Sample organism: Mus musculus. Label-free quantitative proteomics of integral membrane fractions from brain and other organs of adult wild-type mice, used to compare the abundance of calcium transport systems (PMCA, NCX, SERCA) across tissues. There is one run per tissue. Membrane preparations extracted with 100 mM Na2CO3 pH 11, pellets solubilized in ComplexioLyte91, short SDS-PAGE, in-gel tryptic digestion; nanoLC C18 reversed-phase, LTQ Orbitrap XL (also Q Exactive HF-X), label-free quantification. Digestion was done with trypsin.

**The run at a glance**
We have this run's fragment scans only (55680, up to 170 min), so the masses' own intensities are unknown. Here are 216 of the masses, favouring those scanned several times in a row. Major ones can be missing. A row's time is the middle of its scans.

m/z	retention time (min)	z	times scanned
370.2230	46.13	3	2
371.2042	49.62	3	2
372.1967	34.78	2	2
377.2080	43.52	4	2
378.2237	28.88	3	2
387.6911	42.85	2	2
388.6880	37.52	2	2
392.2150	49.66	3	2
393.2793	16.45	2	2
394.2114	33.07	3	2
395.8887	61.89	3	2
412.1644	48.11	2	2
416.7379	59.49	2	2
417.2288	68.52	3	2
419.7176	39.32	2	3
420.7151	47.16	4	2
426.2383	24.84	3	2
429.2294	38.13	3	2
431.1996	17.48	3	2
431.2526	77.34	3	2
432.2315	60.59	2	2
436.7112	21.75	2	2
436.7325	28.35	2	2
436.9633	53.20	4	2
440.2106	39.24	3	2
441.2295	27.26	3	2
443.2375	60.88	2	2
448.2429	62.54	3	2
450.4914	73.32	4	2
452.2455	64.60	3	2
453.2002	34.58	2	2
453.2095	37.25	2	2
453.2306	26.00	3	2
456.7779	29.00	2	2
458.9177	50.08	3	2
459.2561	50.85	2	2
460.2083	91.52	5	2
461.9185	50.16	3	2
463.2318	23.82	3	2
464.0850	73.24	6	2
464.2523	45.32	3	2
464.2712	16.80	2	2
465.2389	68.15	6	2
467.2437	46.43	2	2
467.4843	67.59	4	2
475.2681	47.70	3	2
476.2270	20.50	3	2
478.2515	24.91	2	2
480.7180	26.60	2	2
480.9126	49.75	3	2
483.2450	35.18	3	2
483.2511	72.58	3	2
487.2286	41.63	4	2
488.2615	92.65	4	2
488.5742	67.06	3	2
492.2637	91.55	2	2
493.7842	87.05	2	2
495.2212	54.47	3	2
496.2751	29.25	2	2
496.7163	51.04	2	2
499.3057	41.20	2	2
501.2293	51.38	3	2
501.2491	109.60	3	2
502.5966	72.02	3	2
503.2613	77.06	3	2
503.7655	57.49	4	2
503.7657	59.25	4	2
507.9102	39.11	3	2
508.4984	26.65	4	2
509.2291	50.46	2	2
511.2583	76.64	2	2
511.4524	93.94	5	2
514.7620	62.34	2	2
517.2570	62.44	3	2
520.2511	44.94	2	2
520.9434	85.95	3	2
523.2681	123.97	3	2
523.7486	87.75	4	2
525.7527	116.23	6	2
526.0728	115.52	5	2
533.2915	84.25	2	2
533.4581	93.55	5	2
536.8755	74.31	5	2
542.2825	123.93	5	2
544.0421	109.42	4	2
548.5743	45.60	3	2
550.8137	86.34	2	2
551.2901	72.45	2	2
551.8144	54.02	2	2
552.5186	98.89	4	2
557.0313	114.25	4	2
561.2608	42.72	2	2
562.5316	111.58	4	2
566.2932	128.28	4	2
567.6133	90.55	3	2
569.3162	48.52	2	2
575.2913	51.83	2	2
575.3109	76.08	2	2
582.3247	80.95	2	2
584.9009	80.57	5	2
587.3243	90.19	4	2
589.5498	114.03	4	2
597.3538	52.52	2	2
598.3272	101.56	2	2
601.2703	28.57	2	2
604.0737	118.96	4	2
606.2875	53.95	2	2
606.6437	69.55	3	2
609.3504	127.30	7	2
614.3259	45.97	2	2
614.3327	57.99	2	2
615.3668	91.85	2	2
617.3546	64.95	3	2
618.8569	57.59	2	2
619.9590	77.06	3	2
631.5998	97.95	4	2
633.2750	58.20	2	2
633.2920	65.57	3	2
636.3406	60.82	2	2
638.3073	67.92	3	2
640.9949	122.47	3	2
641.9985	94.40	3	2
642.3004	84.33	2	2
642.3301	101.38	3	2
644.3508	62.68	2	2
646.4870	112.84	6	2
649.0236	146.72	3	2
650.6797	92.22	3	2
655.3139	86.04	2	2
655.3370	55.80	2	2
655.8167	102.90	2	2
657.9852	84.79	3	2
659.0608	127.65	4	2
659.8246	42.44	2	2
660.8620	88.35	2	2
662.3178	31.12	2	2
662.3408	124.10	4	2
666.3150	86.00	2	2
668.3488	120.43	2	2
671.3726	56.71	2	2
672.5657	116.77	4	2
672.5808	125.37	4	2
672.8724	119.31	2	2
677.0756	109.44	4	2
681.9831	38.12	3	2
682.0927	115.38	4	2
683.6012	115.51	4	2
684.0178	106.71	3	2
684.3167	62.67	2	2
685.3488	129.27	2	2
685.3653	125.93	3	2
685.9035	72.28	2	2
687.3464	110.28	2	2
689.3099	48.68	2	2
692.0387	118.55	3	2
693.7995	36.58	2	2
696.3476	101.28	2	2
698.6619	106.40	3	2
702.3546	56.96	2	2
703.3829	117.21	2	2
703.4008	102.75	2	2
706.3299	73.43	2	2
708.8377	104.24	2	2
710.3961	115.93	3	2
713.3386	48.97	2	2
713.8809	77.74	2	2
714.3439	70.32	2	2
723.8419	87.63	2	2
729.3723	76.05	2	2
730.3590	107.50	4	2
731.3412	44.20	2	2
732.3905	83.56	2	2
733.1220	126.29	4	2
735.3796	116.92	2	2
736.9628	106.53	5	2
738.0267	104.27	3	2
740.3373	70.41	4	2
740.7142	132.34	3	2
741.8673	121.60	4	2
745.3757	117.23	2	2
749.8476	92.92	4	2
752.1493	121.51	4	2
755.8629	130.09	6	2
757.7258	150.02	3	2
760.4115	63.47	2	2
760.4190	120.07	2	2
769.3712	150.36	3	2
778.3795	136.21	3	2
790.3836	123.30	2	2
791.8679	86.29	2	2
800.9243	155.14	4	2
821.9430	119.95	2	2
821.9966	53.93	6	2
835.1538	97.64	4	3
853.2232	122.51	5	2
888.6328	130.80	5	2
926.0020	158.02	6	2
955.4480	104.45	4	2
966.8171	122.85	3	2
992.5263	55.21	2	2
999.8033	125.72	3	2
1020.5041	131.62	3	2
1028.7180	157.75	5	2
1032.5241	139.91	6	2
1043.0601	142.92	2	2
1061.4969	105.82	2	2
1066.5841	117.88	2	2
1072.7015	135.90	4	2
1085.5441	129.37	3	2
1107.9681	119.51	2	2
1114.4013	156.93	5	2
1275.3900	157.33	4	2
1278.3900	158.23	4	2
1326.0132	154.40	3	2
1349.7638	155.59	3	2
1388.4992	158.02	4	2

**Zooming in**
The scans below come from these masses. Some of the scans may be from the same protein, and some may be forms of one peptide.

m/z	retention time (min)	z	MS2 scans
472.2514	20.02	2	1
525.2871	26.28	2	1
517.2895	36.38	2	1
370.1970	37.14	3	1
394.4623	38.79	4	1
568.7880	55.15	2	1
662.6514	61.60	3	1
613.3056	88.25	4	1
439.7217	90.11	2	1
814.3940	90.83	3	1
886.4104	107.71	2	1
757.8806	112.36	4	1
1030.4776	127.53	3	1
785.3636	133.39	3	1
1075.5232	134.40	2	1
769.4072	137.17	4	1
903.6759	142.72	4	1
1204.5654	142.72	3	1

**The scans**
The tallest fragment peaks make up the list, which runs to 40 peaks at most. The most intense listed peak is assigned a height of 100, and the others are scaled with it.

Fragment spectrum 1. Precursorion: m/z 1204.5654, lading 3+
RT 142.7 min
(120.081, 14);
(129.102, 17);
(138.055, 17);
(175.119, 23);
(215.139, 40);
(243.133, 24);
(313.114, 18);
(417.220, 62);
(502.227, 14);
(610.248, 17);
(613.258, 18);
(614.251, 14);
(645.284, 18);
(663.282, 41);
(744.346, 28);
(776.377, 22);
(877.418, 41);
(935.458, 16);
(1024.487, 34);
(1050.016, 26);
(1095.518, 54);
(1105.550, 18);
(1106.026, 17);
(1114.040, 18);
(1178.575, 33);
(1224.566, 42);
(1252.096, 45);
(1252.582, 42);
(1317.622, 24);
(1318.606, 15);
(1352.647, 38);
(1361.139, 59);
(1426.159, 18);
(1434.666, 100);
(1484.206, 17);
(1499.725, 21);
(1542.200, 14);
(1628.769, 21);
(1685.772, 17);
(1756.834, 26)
Call: IEGGSSNVFSMFEQTQIQEFKEAFTIMDQNR (99%)
From: Myosin regulatory light chain 2, ventricular/cardiac muscle isoform (Myl2, P51667)
Ions assigned:
- 120.081: F immonium
- 175.119: y1
- 215.139: a2
- 243.133: b2
- 417.220: y3
- 645.284: b7
- 663.282: y5
- 744.346: b8
- 776.377: y6
- 877.418: y7
- 935.458: y15^2+
- 1024.487: y8
- 1050.016: y17^2+
- 1095.518: y9
- 1114.040: y18^2+
- 1178.575: y19^2+
- 1224.566: y10
- 1252.096: y20^2+
- 1317.622: y21^2+
- 1352.647: y11
- 1361.139: y22^2+
- 1426.159: y23-17^2+
- 1434.666: y23^2+
- 1484.206: y24^2+
- 1499.725: y12
- 1628.769: y13
- 1756.834: y14

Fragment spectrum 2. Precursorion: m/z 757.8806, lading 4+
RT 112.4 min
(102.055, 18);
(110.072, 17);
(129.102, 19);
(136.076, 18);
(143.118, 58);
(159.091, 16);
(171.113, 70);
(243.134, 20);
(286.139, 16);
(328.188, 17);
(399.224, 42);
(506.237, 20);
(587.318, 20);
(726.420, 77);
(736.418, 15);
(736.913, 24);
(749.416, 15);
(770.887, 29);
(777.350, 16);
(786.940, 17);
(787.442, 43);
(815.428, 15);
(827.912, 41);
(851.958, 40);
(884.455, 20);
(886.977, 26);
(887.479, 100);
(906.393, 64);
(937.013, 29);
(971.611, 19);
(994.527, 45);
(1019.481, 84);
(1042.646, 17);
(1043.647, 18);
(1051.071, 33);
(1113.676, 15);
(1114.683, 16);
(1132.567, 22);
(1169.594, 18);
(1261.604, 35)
Call: [-17.0265]-QGSLHVGDEILEINGTNVTNHSVDQLQK (90%)
From: 55 kDa erythrocyte membrane protein (Mpp1, P70290)
Ions assigned:
- 102.055: E immonium
- 110.072: H immonium
- 129.102: y1-18
- 506.237: b5
- 770.887: y14^2+
- 777.350: b8
- 827.912: y15^2+
- 884.455: y16^2+
- 906.393: b9
- 1019.481: b10
- 1132.567: b11
- 1169.594: y10
- 1261.604: b12

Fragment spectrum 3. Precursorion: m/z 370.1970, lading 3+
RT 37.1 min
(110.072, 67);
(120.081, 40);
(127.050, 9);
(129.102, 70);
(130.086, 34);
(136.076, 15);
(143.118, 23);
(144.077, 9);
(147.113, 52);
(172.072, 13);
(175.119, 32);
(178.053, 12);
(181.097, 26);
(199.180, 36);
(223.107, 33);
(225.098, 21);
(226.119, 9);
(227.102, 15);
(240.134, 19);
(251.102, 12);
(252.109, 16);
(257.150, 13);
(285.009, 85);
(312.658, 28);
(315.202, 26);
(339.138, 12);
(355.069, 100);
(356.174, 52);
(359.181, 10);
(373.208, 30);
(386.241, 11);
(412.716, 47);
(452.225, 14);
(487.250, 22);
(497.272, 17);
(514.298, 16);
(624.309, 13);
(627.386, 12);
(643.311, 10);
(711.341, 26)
Call: NGLLSHNPEK (99%)
From: 55 kDa erythrocyte membrane protein (Mpp1, P70290)
Ions assigned:
- 110.072: H immonium
- 129.102: y1-18
- 130.086: y1-17
- 144.077: a2
- 147.113: y1
- 172.072: b2
- 312.658: y5^2+
- 339.138: SHN internal
- 356.174: y6^2+
- 373.208: y3
- 412.716: y7^2+
- 452.225: LSHN internal
- 487.250: y4
- 624.309: y5
- 711.341: y6
Apparently also in the isolation window: LLQAPAK, 2+, precursor 370.74. Ions: y3 315.202, y4 386.241, y5 514.298, y6 627.386

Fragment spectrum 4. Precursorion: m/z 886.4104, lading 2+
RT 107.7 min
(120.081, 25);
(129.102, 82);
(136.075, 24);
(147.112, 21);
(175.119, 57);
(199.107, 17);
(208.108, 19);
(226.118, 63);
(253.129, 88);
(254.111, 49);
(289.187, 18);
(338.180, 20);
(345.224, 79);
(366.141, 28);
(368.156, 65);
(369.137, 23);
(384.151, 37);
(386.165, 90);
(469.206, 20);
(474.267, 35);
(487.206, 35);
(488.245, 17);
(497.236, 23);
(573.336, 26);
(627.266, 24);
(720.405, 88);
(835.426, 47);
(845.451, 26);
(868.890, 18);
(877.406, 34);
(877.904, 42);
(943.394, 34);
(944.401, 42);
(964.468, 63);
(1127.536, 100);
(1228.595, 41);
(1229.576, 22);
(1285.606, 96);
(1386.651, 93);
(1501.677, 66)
Call: [+27.9949]-NKDTGTYEDFVEGLR (90%)
From: Myosin light chain 3 (Myl3, P09542)
Ions assigned:
- 120.081: F immonium
- 136.075: Y immonium
- 175.119: y1
- 253.129: b2-18
- 254.111: b2-17
- 345.224: y3
- 368.156: b3-18
- 369.137: b3-17
- 386.165: b3
- 474.267: y4
- 573.336: y5
- 627.266: b6-18
- 720.405: y6
- 835.426: y7
- 877.406: precursor-18^2+
- 877.904: precursor-17^2+
- 964.468: y8
- 1127.536: y9
- 1228.595: y10
- 1285.606: y11
- 1386.651: y12
- 1501.677: y13

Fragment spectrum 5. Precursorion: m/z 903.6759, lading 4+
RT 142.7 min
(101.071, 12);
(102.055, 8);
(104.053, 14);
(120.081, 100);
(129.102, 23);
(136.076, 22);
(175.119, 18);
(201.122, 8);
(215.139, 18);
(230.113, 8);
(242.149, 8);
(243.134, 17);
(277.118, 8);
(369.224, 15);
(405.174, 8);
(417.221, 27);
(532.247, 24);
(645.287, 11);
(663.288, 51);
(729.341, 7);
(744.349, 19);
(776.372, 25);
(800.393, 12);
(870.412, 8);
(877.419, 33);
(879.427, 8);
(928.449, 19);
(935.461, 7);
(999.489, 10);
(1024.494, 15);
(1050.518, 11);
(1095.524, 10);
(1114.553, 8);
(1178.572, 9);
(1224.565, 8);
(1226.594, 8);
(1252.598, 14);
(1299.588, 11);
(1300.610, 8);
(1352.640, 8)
Same neutral mass as scan 1, at another charge and at about the same time. The peaks in common include that scan's y5, y6, y7, y8, y9, y10, y15^2+ and y19^2+.
Call: IEGGSSNVFSMFEQTQIQEFKEAFTIMDQNR (99%)
From: Myosin regulatory light chain 2, ventricular/cardiac muscle isoform (Myl2, P51667)
Ions assigned:
- 101.071: Q immonium
- 102.055: E immonium
- 104.053: M immonium
- 120.081: F immonium
- 175.119: y1
- 215.139: a2
- 230.113: QT internal
- 242.149: QI internal
- 243.134: b2
- 277.118: FE internal
- 405.174: FEQ internal
- 417.221: y3
- 532.247: y4
- 645.287: b7
- 663.288: y5
- 744.349: b8
- 776.372: y6
- 870.412: y14-17^2+
- 877.419: y7
- 935.461: y15^2+
- 999.489: y16^2+
- 1024.494: y8
- 1095.524: y9
- 1178.572: y19^2+
- 1224.565: y10

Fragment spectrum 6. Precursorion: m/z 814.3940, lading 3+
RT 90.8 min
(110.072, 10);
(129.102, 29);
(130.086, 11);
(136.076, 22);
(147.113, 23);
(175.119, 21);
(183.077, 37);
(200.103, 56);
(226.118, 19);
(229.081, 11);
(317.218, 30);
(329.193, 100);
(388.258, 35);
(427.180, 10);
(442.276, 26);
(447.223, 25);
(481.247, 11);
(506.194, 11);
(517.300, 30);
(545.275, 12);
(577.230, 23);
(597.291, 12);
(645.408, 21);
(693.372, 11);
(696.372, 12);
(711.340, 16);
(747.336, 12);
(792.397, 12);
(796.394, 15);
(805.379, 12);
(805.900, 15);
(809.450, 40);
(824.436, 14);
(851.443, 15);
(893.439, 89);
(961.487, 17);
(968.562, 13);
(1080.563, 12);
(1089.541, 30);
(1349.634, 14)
Call: AQFDYDPQKDNLIPC[+47.9847]KEAGLK (25%)
From: 55 kDa erythrocyte membrane protein (Mpp1, P70290), if the peptide is right
Ions assigned:
- 129.102: y1-18
- 130.086: y1-17
- 136.076: Y immonium
- 147.113: y1
- 183.077: b2-17
- 200.103: b2
- 226.118: PQ internal
- 317.218: y3
- 388.258: y4
- 447.223: y8^2+
- 506.194: PC[+47.9847]KE internal
- 517.300: y5
- 577.230: PC[+47.9847]KEA internal
- 696.372: PQKDNL internal
- 796.394: y7
- 851.443: y15^2+
- 893.439: y8

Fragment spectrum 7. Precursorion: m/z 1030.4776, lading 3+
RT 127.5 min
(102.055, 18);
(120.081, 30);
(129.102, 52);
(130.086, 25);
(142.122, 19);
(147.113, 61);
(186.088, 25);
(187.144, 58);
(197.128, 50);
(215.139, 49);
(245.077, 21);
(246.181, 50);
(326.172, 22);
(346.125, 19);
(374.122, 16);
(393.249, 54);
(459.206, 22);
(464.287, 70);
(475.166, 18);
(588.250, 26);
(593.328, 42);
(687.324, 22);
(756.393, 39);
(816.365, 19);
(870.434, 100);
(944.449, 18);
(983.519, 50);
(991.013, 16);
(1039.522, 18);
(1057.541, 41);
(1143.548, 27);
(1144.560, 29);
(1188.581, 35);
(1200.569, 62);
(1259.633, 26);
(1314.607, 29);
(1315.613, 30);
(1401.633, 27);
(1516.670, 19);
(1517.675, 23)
Call: LTEDEVEKLMAGQEDSNGC[+57.0215]INYEAFVK (99%)
From: Myosin light chain 3 (Myl3, P09542)
Ions assigned:
- 102.055: E immonium
- 120.081: F immonium
- 129.102: y1-18
- 130.086: y1-17
- 147.113: y1
- 186.088: GQ internal
- 187.144: a2
- 197.128: y3^2+
- 215.139: b2
- 245.077: ED internal
- 246.181: y2
- 326.172: b3-18
- 346.125: TED internal
- 374.122: EDE internal
- 393.249: y3
- 459.206: b4
- 464.287: y4
- 475.166: TEDE internal
- 588.250: b5
- 593.328: y5
- 687.324: b6
- 756.393: y6
- 816.365: b7
- 870.434: y7
- 944.449: b8
- 983.519: y8
- 1039.522: b9-18
- 1057.541: b9
- 1143.548: y9
- 1144.560: y9 isotope
- 1188.581: b10
- 1200.569: y10
- 1314.607: y11
- 1315.613: y11 isotope
- 1401.633: y12
- 1516.670: y13
- 1517.675: y13 isotope

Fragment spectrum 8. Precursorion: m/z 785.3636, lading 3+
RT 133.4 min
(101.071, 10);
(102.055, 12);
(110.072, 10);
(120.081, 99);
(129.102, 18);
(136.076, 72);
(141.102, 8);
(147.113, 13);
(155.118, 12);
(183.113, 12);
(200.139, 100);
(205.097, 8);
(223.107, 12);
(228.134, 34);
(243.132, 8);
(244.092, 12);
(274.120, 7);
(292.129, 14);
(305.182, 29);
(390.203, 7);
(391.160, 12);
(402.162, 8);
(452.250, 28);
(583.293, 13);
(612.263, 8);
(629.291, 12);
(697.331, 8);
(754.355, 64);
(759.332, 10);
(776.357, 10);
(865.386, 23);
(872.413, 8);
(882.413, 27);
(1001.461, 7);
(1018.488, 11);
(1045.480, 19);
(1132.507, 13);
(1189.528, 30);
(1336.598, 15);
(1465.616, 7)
Call: NISANEFLEFGSYQGNMFGTK (99%)
From: 55 kDa erythrocyte membrane protein (Mpp1, P70290)
Ions assigned:
- 101.071: Q immonium
- 102.055: E immonium
- 120.081: F immonium
- 129.102: y1-18
- 136.076: Y immonium
- 147.113: y1
- 200.139: a2
- 205.097: FG internal
- 228.134: b2
- 243.132: LE internal
- 244.092: NE internal
- 292.129: YQ internal
- 305.182: y3
- 390.203: EFL internal
- 391.160: NEF internal
- 402.162: SANE internal
- 452.250: y4
- 583.293: y5
- 612.263: b6-17
- 629.291: b6
- 697.331: y6
- 754.355: y7
- 759.332: b7-17
- 776.357: b7
- 865.386: y8-17
- 872.413: b8-17
- 882.413: y8
- 1001.461: b9-17
- 1018.488: b9
- 1045.480: y9
- 1132.507: y10
- 1189.528: y11
- 1336.598: y12

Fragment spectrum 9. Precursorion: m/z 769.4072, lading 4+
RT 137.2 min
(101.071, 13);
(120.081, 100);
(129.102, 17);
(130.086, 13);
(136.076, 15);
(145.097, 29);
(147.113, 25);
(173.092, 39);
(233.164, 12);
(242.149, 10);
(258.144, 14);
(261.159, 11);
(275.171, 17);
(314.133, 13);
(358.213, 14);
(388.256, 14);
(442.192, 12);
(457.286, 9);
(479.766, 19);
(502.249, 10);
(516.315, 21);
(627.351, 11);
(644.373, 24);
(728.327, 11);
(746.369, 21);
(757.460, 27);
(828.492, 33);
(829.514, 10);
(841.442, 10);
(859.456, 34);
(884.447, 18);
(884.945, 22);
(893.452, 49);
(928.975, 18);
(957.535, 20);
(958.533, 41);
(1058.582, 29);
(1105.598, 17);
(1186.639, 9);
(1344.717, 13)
Call: TAELSPFIVFIAPTDQGTQTEALQQLQK (99%)
From: 55 kDa erythrocyte membrane protein (Mpp1, P70290)
Ions assigned:
- 101.071: Q immonium
- 120.081: F immonium
- 129.102: y1-18
- 130.086: y1-17
- 145.097: a2
- 147.113: y1
- 173.092: b2
- 233.164: FI-28 internal
- 242.149: LQ internal
- 258.144: y2-17
- 261.159: FI internal
- 275.171: y2
- 314.133: PTD internal
- 358.213: PFI internal
- 388.256: y3
- 442.192: PTDQ internal
- 502.249: b5
- 516.315: y4
- 627.351: y5-17
- 644.373: y5
- 746.369: b7
- 757.460: y6
- 828.492: y7
- 841.442: b8-18
- 859.456: b8
- 884.447: y16-18^2+
- 884.945: y16-17^2+
- 893.452: y16^2+
- 928.975: y17^2+
- 957.535: y8
- 958.533: b9
- 1058.582: y9
- 1105.598: b10
- 1186.639: y10
- 1344.717: y12

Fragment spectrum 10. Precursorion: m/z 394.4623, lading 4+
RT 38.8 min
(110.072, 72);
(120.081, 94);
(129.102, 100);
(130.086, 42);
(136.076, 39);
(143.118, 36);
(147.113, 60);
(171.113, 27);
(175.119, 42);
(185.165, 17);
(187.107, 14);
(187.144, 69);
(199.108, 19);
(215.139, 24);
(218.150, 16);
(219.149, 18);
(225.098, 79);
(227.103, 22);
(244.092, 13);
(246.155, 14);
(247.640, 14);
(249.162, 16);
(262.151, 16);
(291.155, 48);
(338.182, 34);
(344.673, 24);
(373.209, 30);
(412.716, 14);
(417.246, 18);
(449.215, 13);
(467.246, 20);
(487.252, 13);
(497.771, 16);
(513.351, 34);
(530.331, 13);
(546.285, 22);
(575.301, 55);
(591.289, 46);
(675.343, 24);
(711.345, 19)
Compared with scan 3, this peptide measures about 466.25 Da heavier. Shared peaks include that scan's y1, y3, y4, y6 and y7^2+.
Call: SHIKN[+0.9840]GLLSHNPEK (98%)
From: 55 kDa erythrocyte membrane protein (Mpp1, P70290)
Ions assigned:
- 110.072: H immonium
- 129.102: y1-18
- 130.086: y1-17
- 147.113: y1
- 187.107: y3^2+
- 225.098: b2
- 291.155: b5^2+
- 338.182: b3
- 373.209: y3
- 412.716: y7^2+
- 487.252: y4
- 497.771: y9^2+
- 711.345: y6

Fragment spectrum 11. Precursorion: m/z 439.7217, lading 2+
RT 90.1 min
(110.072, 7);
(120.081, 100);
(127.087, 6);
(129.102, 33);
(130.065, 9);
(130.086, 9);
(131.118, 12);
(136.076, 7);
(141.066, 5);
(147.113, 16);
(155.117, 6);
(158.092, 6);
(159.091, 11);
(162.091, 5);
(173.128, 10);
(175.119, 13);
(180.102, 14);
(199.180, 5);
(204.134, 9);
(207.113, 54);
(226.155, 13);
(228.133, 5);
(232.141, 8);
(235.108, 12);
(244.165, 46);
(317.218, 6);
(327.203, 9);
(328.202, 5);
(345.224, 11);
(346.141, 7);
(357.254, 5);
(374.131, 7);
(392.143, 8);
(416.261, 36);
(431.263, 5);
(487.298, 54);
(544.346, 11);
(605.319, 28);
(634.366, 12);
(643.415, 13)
Call: [+27.9949]-DTFAALGR (65%); alternatively DT[+27.9949]FAALGR (25%)
Positional isomers that this scan does not fully resolve.
From: Myosin regulatory light chain 2, ventricular/cardiac muscle isoform (Myl2, P51667) (or a close relative)
Ions assigned, taking the likeliest candidate:
- 120.081: F immonium
- 158.092: y1-17
- 175.119: y1
- 232.141: y2
- 328.202: y3-17
- 345.224: y3
- 374.131: b3-18
- 392.143: b3
- 416.261: y4
- 487.298: y5
- 634.366: y6

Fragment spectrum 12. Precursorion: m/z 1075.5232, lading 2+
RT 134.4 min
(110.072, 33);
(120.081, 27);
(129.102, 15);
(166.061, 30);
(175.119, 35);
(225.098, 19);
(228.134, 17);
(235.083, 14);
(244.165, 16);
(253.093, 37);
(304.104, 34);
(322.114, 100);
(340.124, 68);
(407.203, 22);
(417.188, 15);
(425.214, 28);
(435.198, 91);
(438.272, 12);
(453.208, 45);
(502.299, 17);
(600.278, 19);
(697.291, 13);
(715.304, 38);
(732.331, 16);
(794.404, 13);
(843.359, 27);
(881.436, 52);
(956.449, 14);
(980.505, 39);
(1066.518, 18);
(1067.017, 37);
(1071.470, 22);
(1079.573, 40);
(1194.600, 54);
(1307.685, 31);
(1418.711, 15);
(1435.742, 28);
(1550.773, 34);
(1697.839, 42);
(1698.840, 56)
Call: [+27.9949]-HSSIFDQLDVVSYEEVVR (90%)
From: 55 kDa erythrocyte membrane protein (Mpp1, P70290)
Ions assigned:
- 110.072: H immonium
- 120.081: F immonium
- 166.061: b1
- 175.119: y1
- 225.098: a2
- 235.083: b2-18
- 253.093: b2
- 322.114: b3-18
- 340.124: b3
- 425.214: a4
- 435.198: b4-18
- 453.208: b4
- 502.299: y4
- 600.278: b5
- 697.291: b6-18
- 715.304: b6
- 794.404: y6
- 843.359: b7
- 881.436: y7
- 956.449: b8
- 980.505: y8
- 1066.518: precursor-18^2+
- 1067.017: precursor-17^2+
- 1071.470: b9
- 1079.573: y9
- 1194.600: y10
- 1307.685: y11
- 1418.711: y12-17
- 1435.742: y12
- 1550.773: y13
- 1697.839: y14
- 1698.840: y14 isotope

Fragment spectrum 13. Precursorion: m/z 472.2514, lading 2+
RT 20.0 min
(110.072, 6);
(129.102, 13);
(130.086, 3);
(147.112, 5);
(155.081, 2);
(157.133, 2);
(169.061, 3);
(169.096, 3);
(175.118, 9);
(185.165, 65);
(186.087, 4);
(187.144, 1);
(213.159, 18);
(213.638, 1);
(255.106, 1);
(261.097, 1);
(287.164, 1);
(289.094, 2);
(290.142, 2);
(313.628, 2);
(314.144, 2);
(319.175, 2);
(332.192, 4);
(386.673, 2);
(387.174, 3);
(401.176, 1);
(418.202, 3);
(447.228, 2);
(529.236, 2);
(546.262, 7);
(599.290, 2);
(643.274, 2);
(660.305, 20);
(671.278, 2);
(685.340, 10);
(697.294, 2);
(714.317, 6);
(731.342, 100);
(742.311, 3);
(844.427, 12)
Call: VIANQQS[+27.9949]R (90%)
From: 55 kDa erythrocyte membrane protein (Mpp1, P70290)
Ions assigned:
- 175.118: y1
- 185.165: a2
- 186.087: AN internal
- 213.159: b2
- 290.142: y2
- 314.144: ANQ internal
- 401.176: y3-17
- 418.202: y3
- 529.236: y4-17
- 546.262: y4
- 643.274: y5-17
- 660.305: y5
- 714.317: y6-17
- 731.342: y6
- 844.427: y7

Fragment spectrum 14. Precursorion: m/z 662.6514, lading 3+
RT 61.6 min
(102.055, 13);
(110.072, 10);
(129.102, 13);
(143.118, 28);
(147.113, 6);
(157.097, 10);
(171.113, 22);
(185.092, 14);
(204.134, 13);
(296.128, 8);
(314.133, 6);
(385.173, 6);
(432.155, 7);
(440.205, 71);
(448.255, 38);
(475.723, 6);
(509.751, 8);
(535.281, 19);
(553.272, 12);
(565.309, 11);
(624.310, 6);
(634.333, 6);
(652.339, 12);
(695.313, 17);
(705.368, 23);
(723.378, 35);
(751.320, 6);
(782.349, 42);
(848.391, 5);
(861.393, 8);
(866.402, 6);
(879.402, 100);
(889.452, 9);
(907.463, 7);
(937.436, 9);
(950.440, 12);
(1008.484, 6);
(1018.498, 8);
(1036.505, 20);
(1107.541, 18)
Call: VASVAHSAPSEAPSC[+57.0215]SPFGK (99%)
From: 55 kDa erythrocyte membrane protein (Mpp1, P70290)
Ions assigned:
- 102.055: E immonium
- 110.072: H immonium
- 129.102: y1-18
- 143.118: a2
- 147.113: y1
- 157.097: PS-28 internal
- 171.113: b2
- 185.092: PS internal
- 204.134: y2
- 314.133: PSE internal
- 385.173: APSE internal
- 432.155: PSC[+57.0215]S internal
- 440.205: y8^2+
- 448.255: y4
- 475.723: y9^2+
- 509.751: b11-18^2+
- 565.309: b6
- 634.333: b7-18
- 652.339: b7
- 695.313: y6
- 705.368: b8-18
- 723.378: b8
- 782.349: y7
- 861.393: y8-18
- 879.402: y8
- 889.452: b10-18
- 907.463: b10
- 950.440: y9
- 1018.498: b11-18
- 1036.505: b11
- 1107.541: b12

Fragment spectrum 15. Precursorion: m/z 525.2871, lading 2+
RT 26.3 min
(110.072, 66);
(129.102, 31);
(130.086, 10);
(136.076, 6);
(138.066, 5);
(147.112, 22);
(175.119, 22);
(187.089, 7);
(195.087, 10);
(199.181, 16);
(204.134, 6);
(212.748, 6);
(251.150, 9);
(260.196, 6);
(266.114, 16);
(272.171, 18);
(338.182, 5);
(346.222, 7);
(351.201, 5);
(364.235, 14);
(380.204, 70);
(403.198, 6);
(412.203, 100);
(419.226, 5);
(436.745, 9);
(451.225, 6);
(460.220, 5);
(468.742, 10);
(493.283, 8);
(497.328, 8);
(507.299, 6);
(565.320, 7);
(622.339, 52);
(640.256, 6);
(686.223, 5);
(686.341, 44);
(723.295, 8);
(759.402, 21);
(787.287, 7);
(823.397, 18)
Call: ILHGGM[+15.9949]IHR (98%)
From: 55 kDa erythrocyte membrane protein (Mpp1, P70290)
Ions assigned:
- 110.072: H immonium
- 175.119: y1
- 195.087: HG internal
- 199.181: a2
- 251.150: LH internal
- 346.222: b3-18
- 364.235: b3
- 380.204: y7-64^2+
- 412.203: y7^2+
- 436.745: y8-64^2+
- 468.742: y8^2+
- 565.320: y5-64
- 622.339: y6-64
- 686.341: y6
- 759.402: y7-64
- 823.397: y7

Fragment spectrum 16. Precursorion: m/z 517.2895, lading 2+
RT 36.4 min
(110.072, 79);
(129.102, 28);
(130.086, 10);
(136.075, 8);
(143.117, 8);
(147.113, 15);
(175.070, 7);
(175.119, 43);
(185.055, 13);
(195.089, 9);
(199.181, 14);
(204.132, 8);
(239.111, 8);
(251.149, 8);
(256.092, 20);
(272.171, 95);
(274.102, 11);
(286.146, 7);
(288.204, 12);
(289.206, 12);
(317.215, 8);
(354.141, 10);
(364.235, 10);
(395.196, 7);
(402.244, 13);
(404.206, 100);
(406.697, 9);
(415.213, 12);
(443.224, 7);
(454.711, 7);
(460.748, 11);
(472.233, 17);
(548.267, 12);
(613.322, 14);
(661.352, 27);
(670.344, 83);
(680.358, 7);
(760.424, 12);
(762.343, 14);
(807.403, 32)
Compared with scan 15, the neutral mass is about 16.00 Da lighter. Shared peaks include that scan's b3 and y1. Moved by the same mass, divided by the ion's charge: scan 15's y6 to 670.344, y7 to 807.403, y7^2+ to 404.206, y8^2+ to 460.748.
Call: ILHGGMIHR (99%)
From: 55 kDa erythrocyte membrane protein (Mpp1, P70290)
Ions assigned:
- 110.072: H immonium
- 175.119: y1
- 195.089: HG internal
- 199.181: a2
- 251.149: LH internal
- 364.235: b3
- 404.206: y7^2+
- 460.748: y8^2+
- 613.322: y5
- 670.344: y6
- 807.403: y7

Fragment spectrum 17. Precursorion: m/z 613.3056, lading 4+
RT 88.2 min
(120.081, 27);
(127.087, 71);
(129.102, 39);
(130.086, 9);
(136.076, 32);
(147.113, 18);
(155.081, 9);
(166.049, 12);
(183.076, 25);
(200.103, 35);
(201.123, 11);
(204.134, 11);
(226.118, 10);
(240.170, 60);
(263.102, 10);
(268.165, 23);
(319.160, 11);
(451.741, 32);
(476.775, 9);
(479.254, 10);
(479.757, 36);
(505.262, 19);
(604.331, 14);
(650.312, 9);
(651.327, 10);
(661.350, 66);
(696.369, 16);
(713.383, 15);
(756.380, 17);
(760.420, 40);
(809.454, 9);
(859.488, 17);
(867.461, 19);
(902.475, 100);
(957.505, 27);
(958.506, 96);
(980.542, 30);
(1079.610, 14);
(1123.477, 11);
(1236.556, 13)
Call: AQFDYDPQKDNLIPC[+57.0215]KEAGLK (60%)
From: 55 kDa erythrocyte membrane protein (Mpp1, P70290), if the peptide is right
Ions assigned:
- 120.081: F immonium
- 129.102: y1-18
- 130.086: y1-17
- 136.076: Y immonium
- 147.113: y1
- 183.076: b2-17
- 200.103: b2
- 451.741: y8^2+
- 696.369: PQKDNL internal
- 902.475: y8
Apparently also in the isolation window: IKDEVGAPGIVVGVSVDGK, 3+, precursor 613.68. Ions: y2 204.134, y3 319.160, y5 505.262, y6 604.331, y7 661.350, b7 713.383, y8 760.420, y9 859.488, b9 867.461, b10 980.542, b11 1079.610

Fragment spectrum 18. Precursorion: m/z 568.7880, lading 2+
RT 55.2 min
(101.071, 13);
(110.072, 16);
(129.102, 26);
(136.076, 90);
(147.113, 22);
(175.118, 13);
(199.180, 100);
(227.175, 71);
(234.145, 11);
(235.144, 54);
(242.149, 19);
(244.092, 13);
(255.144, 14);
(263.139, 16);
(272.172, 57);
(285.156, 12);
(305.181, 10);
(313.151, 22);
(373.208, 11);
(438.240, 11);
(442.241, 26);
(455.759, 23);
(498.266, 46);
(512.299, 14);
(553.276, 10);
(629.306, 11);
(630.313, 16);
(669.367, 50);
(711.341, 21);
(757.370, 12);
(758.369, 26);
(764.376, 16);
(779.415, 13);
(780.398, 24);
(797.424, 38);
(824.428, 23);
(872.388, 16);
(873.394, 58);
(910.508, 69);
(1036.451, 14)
Call: [+27.9949]-NGLLSHNPEK (30%)
From: 55 kDa erythrocyte membrane protein (Mpp1, P70290), if the peptide is right
Ions assigned:
- 110.072: H immonium
- 129.102: y1-18
- 147.113: y1
- 285.156: a3
- 313.151: b3
- 373.208: y3
- 711.341: y6
- 764.376: b7
- 824.428: y7

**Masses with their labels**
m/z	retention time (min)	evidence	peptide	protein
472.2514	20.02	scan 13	VIANQQS[+27.9949]R	Mpp1
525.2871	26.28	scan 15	ILHGGM[+15.9949]IHR	Mpp1
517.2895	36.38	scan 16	ILHGGMIHR	Mpp1
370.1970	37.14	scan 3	NGLLSHNPEK	Mpp1
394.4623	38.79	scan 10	SHIKN[+0.9840]GLLSHNPEK	Mpp1
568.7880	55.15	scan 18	[+27.9949]-NGLLSHNPEK (only a guess)	Mpp1, if the peptide is right
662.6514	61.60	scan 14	VASVAHSAPSEAPSC[+57.0215]SPFGK	Mpp1
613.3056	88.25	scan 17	AQFDYDPQKDNLIPC[+57.0215]KEAGLK (uncertain)	Mpp1, if the peptide is right
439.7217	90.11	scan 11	[+27.9949]-DTFAALGR (site uncertain)	Myl2 (or a close relative)
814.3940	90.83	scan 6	AQFDYDPQKDNLIPC[+47.9847]KEAGLK (only a guess)	Mpp1, if the peptide is right
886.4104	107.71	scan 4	[+27.9949]-NKDTGTYEDFVEGLR	Myl3
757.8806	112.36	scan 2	[-17.0265]-QGSLHVGDEILEINGTNVTNHSVDQLQK	Mpp1
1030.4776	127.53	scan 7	LTEDEVEKLMAGQEDSNGC[+57.0215]INYEAFVK	Myl3
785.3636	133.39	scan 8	NISANEFLEFGSYQGNMFGTK	Mpp1
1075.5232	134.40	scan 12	[+27.9949]-HSSIFDQLDVVSYEEVVR	Mpp1
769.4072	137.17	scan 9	TAELSPFIVFIAPTDQGTQTEALQQLQK	Mpp1
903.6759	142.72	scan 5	IEGGSSNVFSMFEQTQIQEFKEAFTIMDQNR	Myl2
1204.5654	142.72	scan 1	IEGGSSNVFSMFEQTQIQEFKEAFTIMDQNR	Myl2

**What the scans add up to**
- Scans 1, 5 and 11: 2 peptides of Myosin regulatory light chain 2, ventricular/cardiac muscle isoform (Myl2, P51667). These scans cover residues 10-40 and 51-58 of its 166 residues. 1 of the peptides could also come from a close relative.
- Scans 2, 3, 8, 9, 10, 12, 13, 14, 15 and 16: 9 peptides of 55 kDa erythrocyte membrane protein (Mpp1, P70290). These scans cover residues 99-135, 148-155, 228-247, 259-276, 296-309, 342-362 and 390-417 of its 466 residues. Scans 6, 17 and 18 may belong here too.
- Scans 4 and 7: 2 peptides of Myosin light chain 3 (Myl3, P09542). These scans cover residues 133-147 and 173-199 of its 204 residues.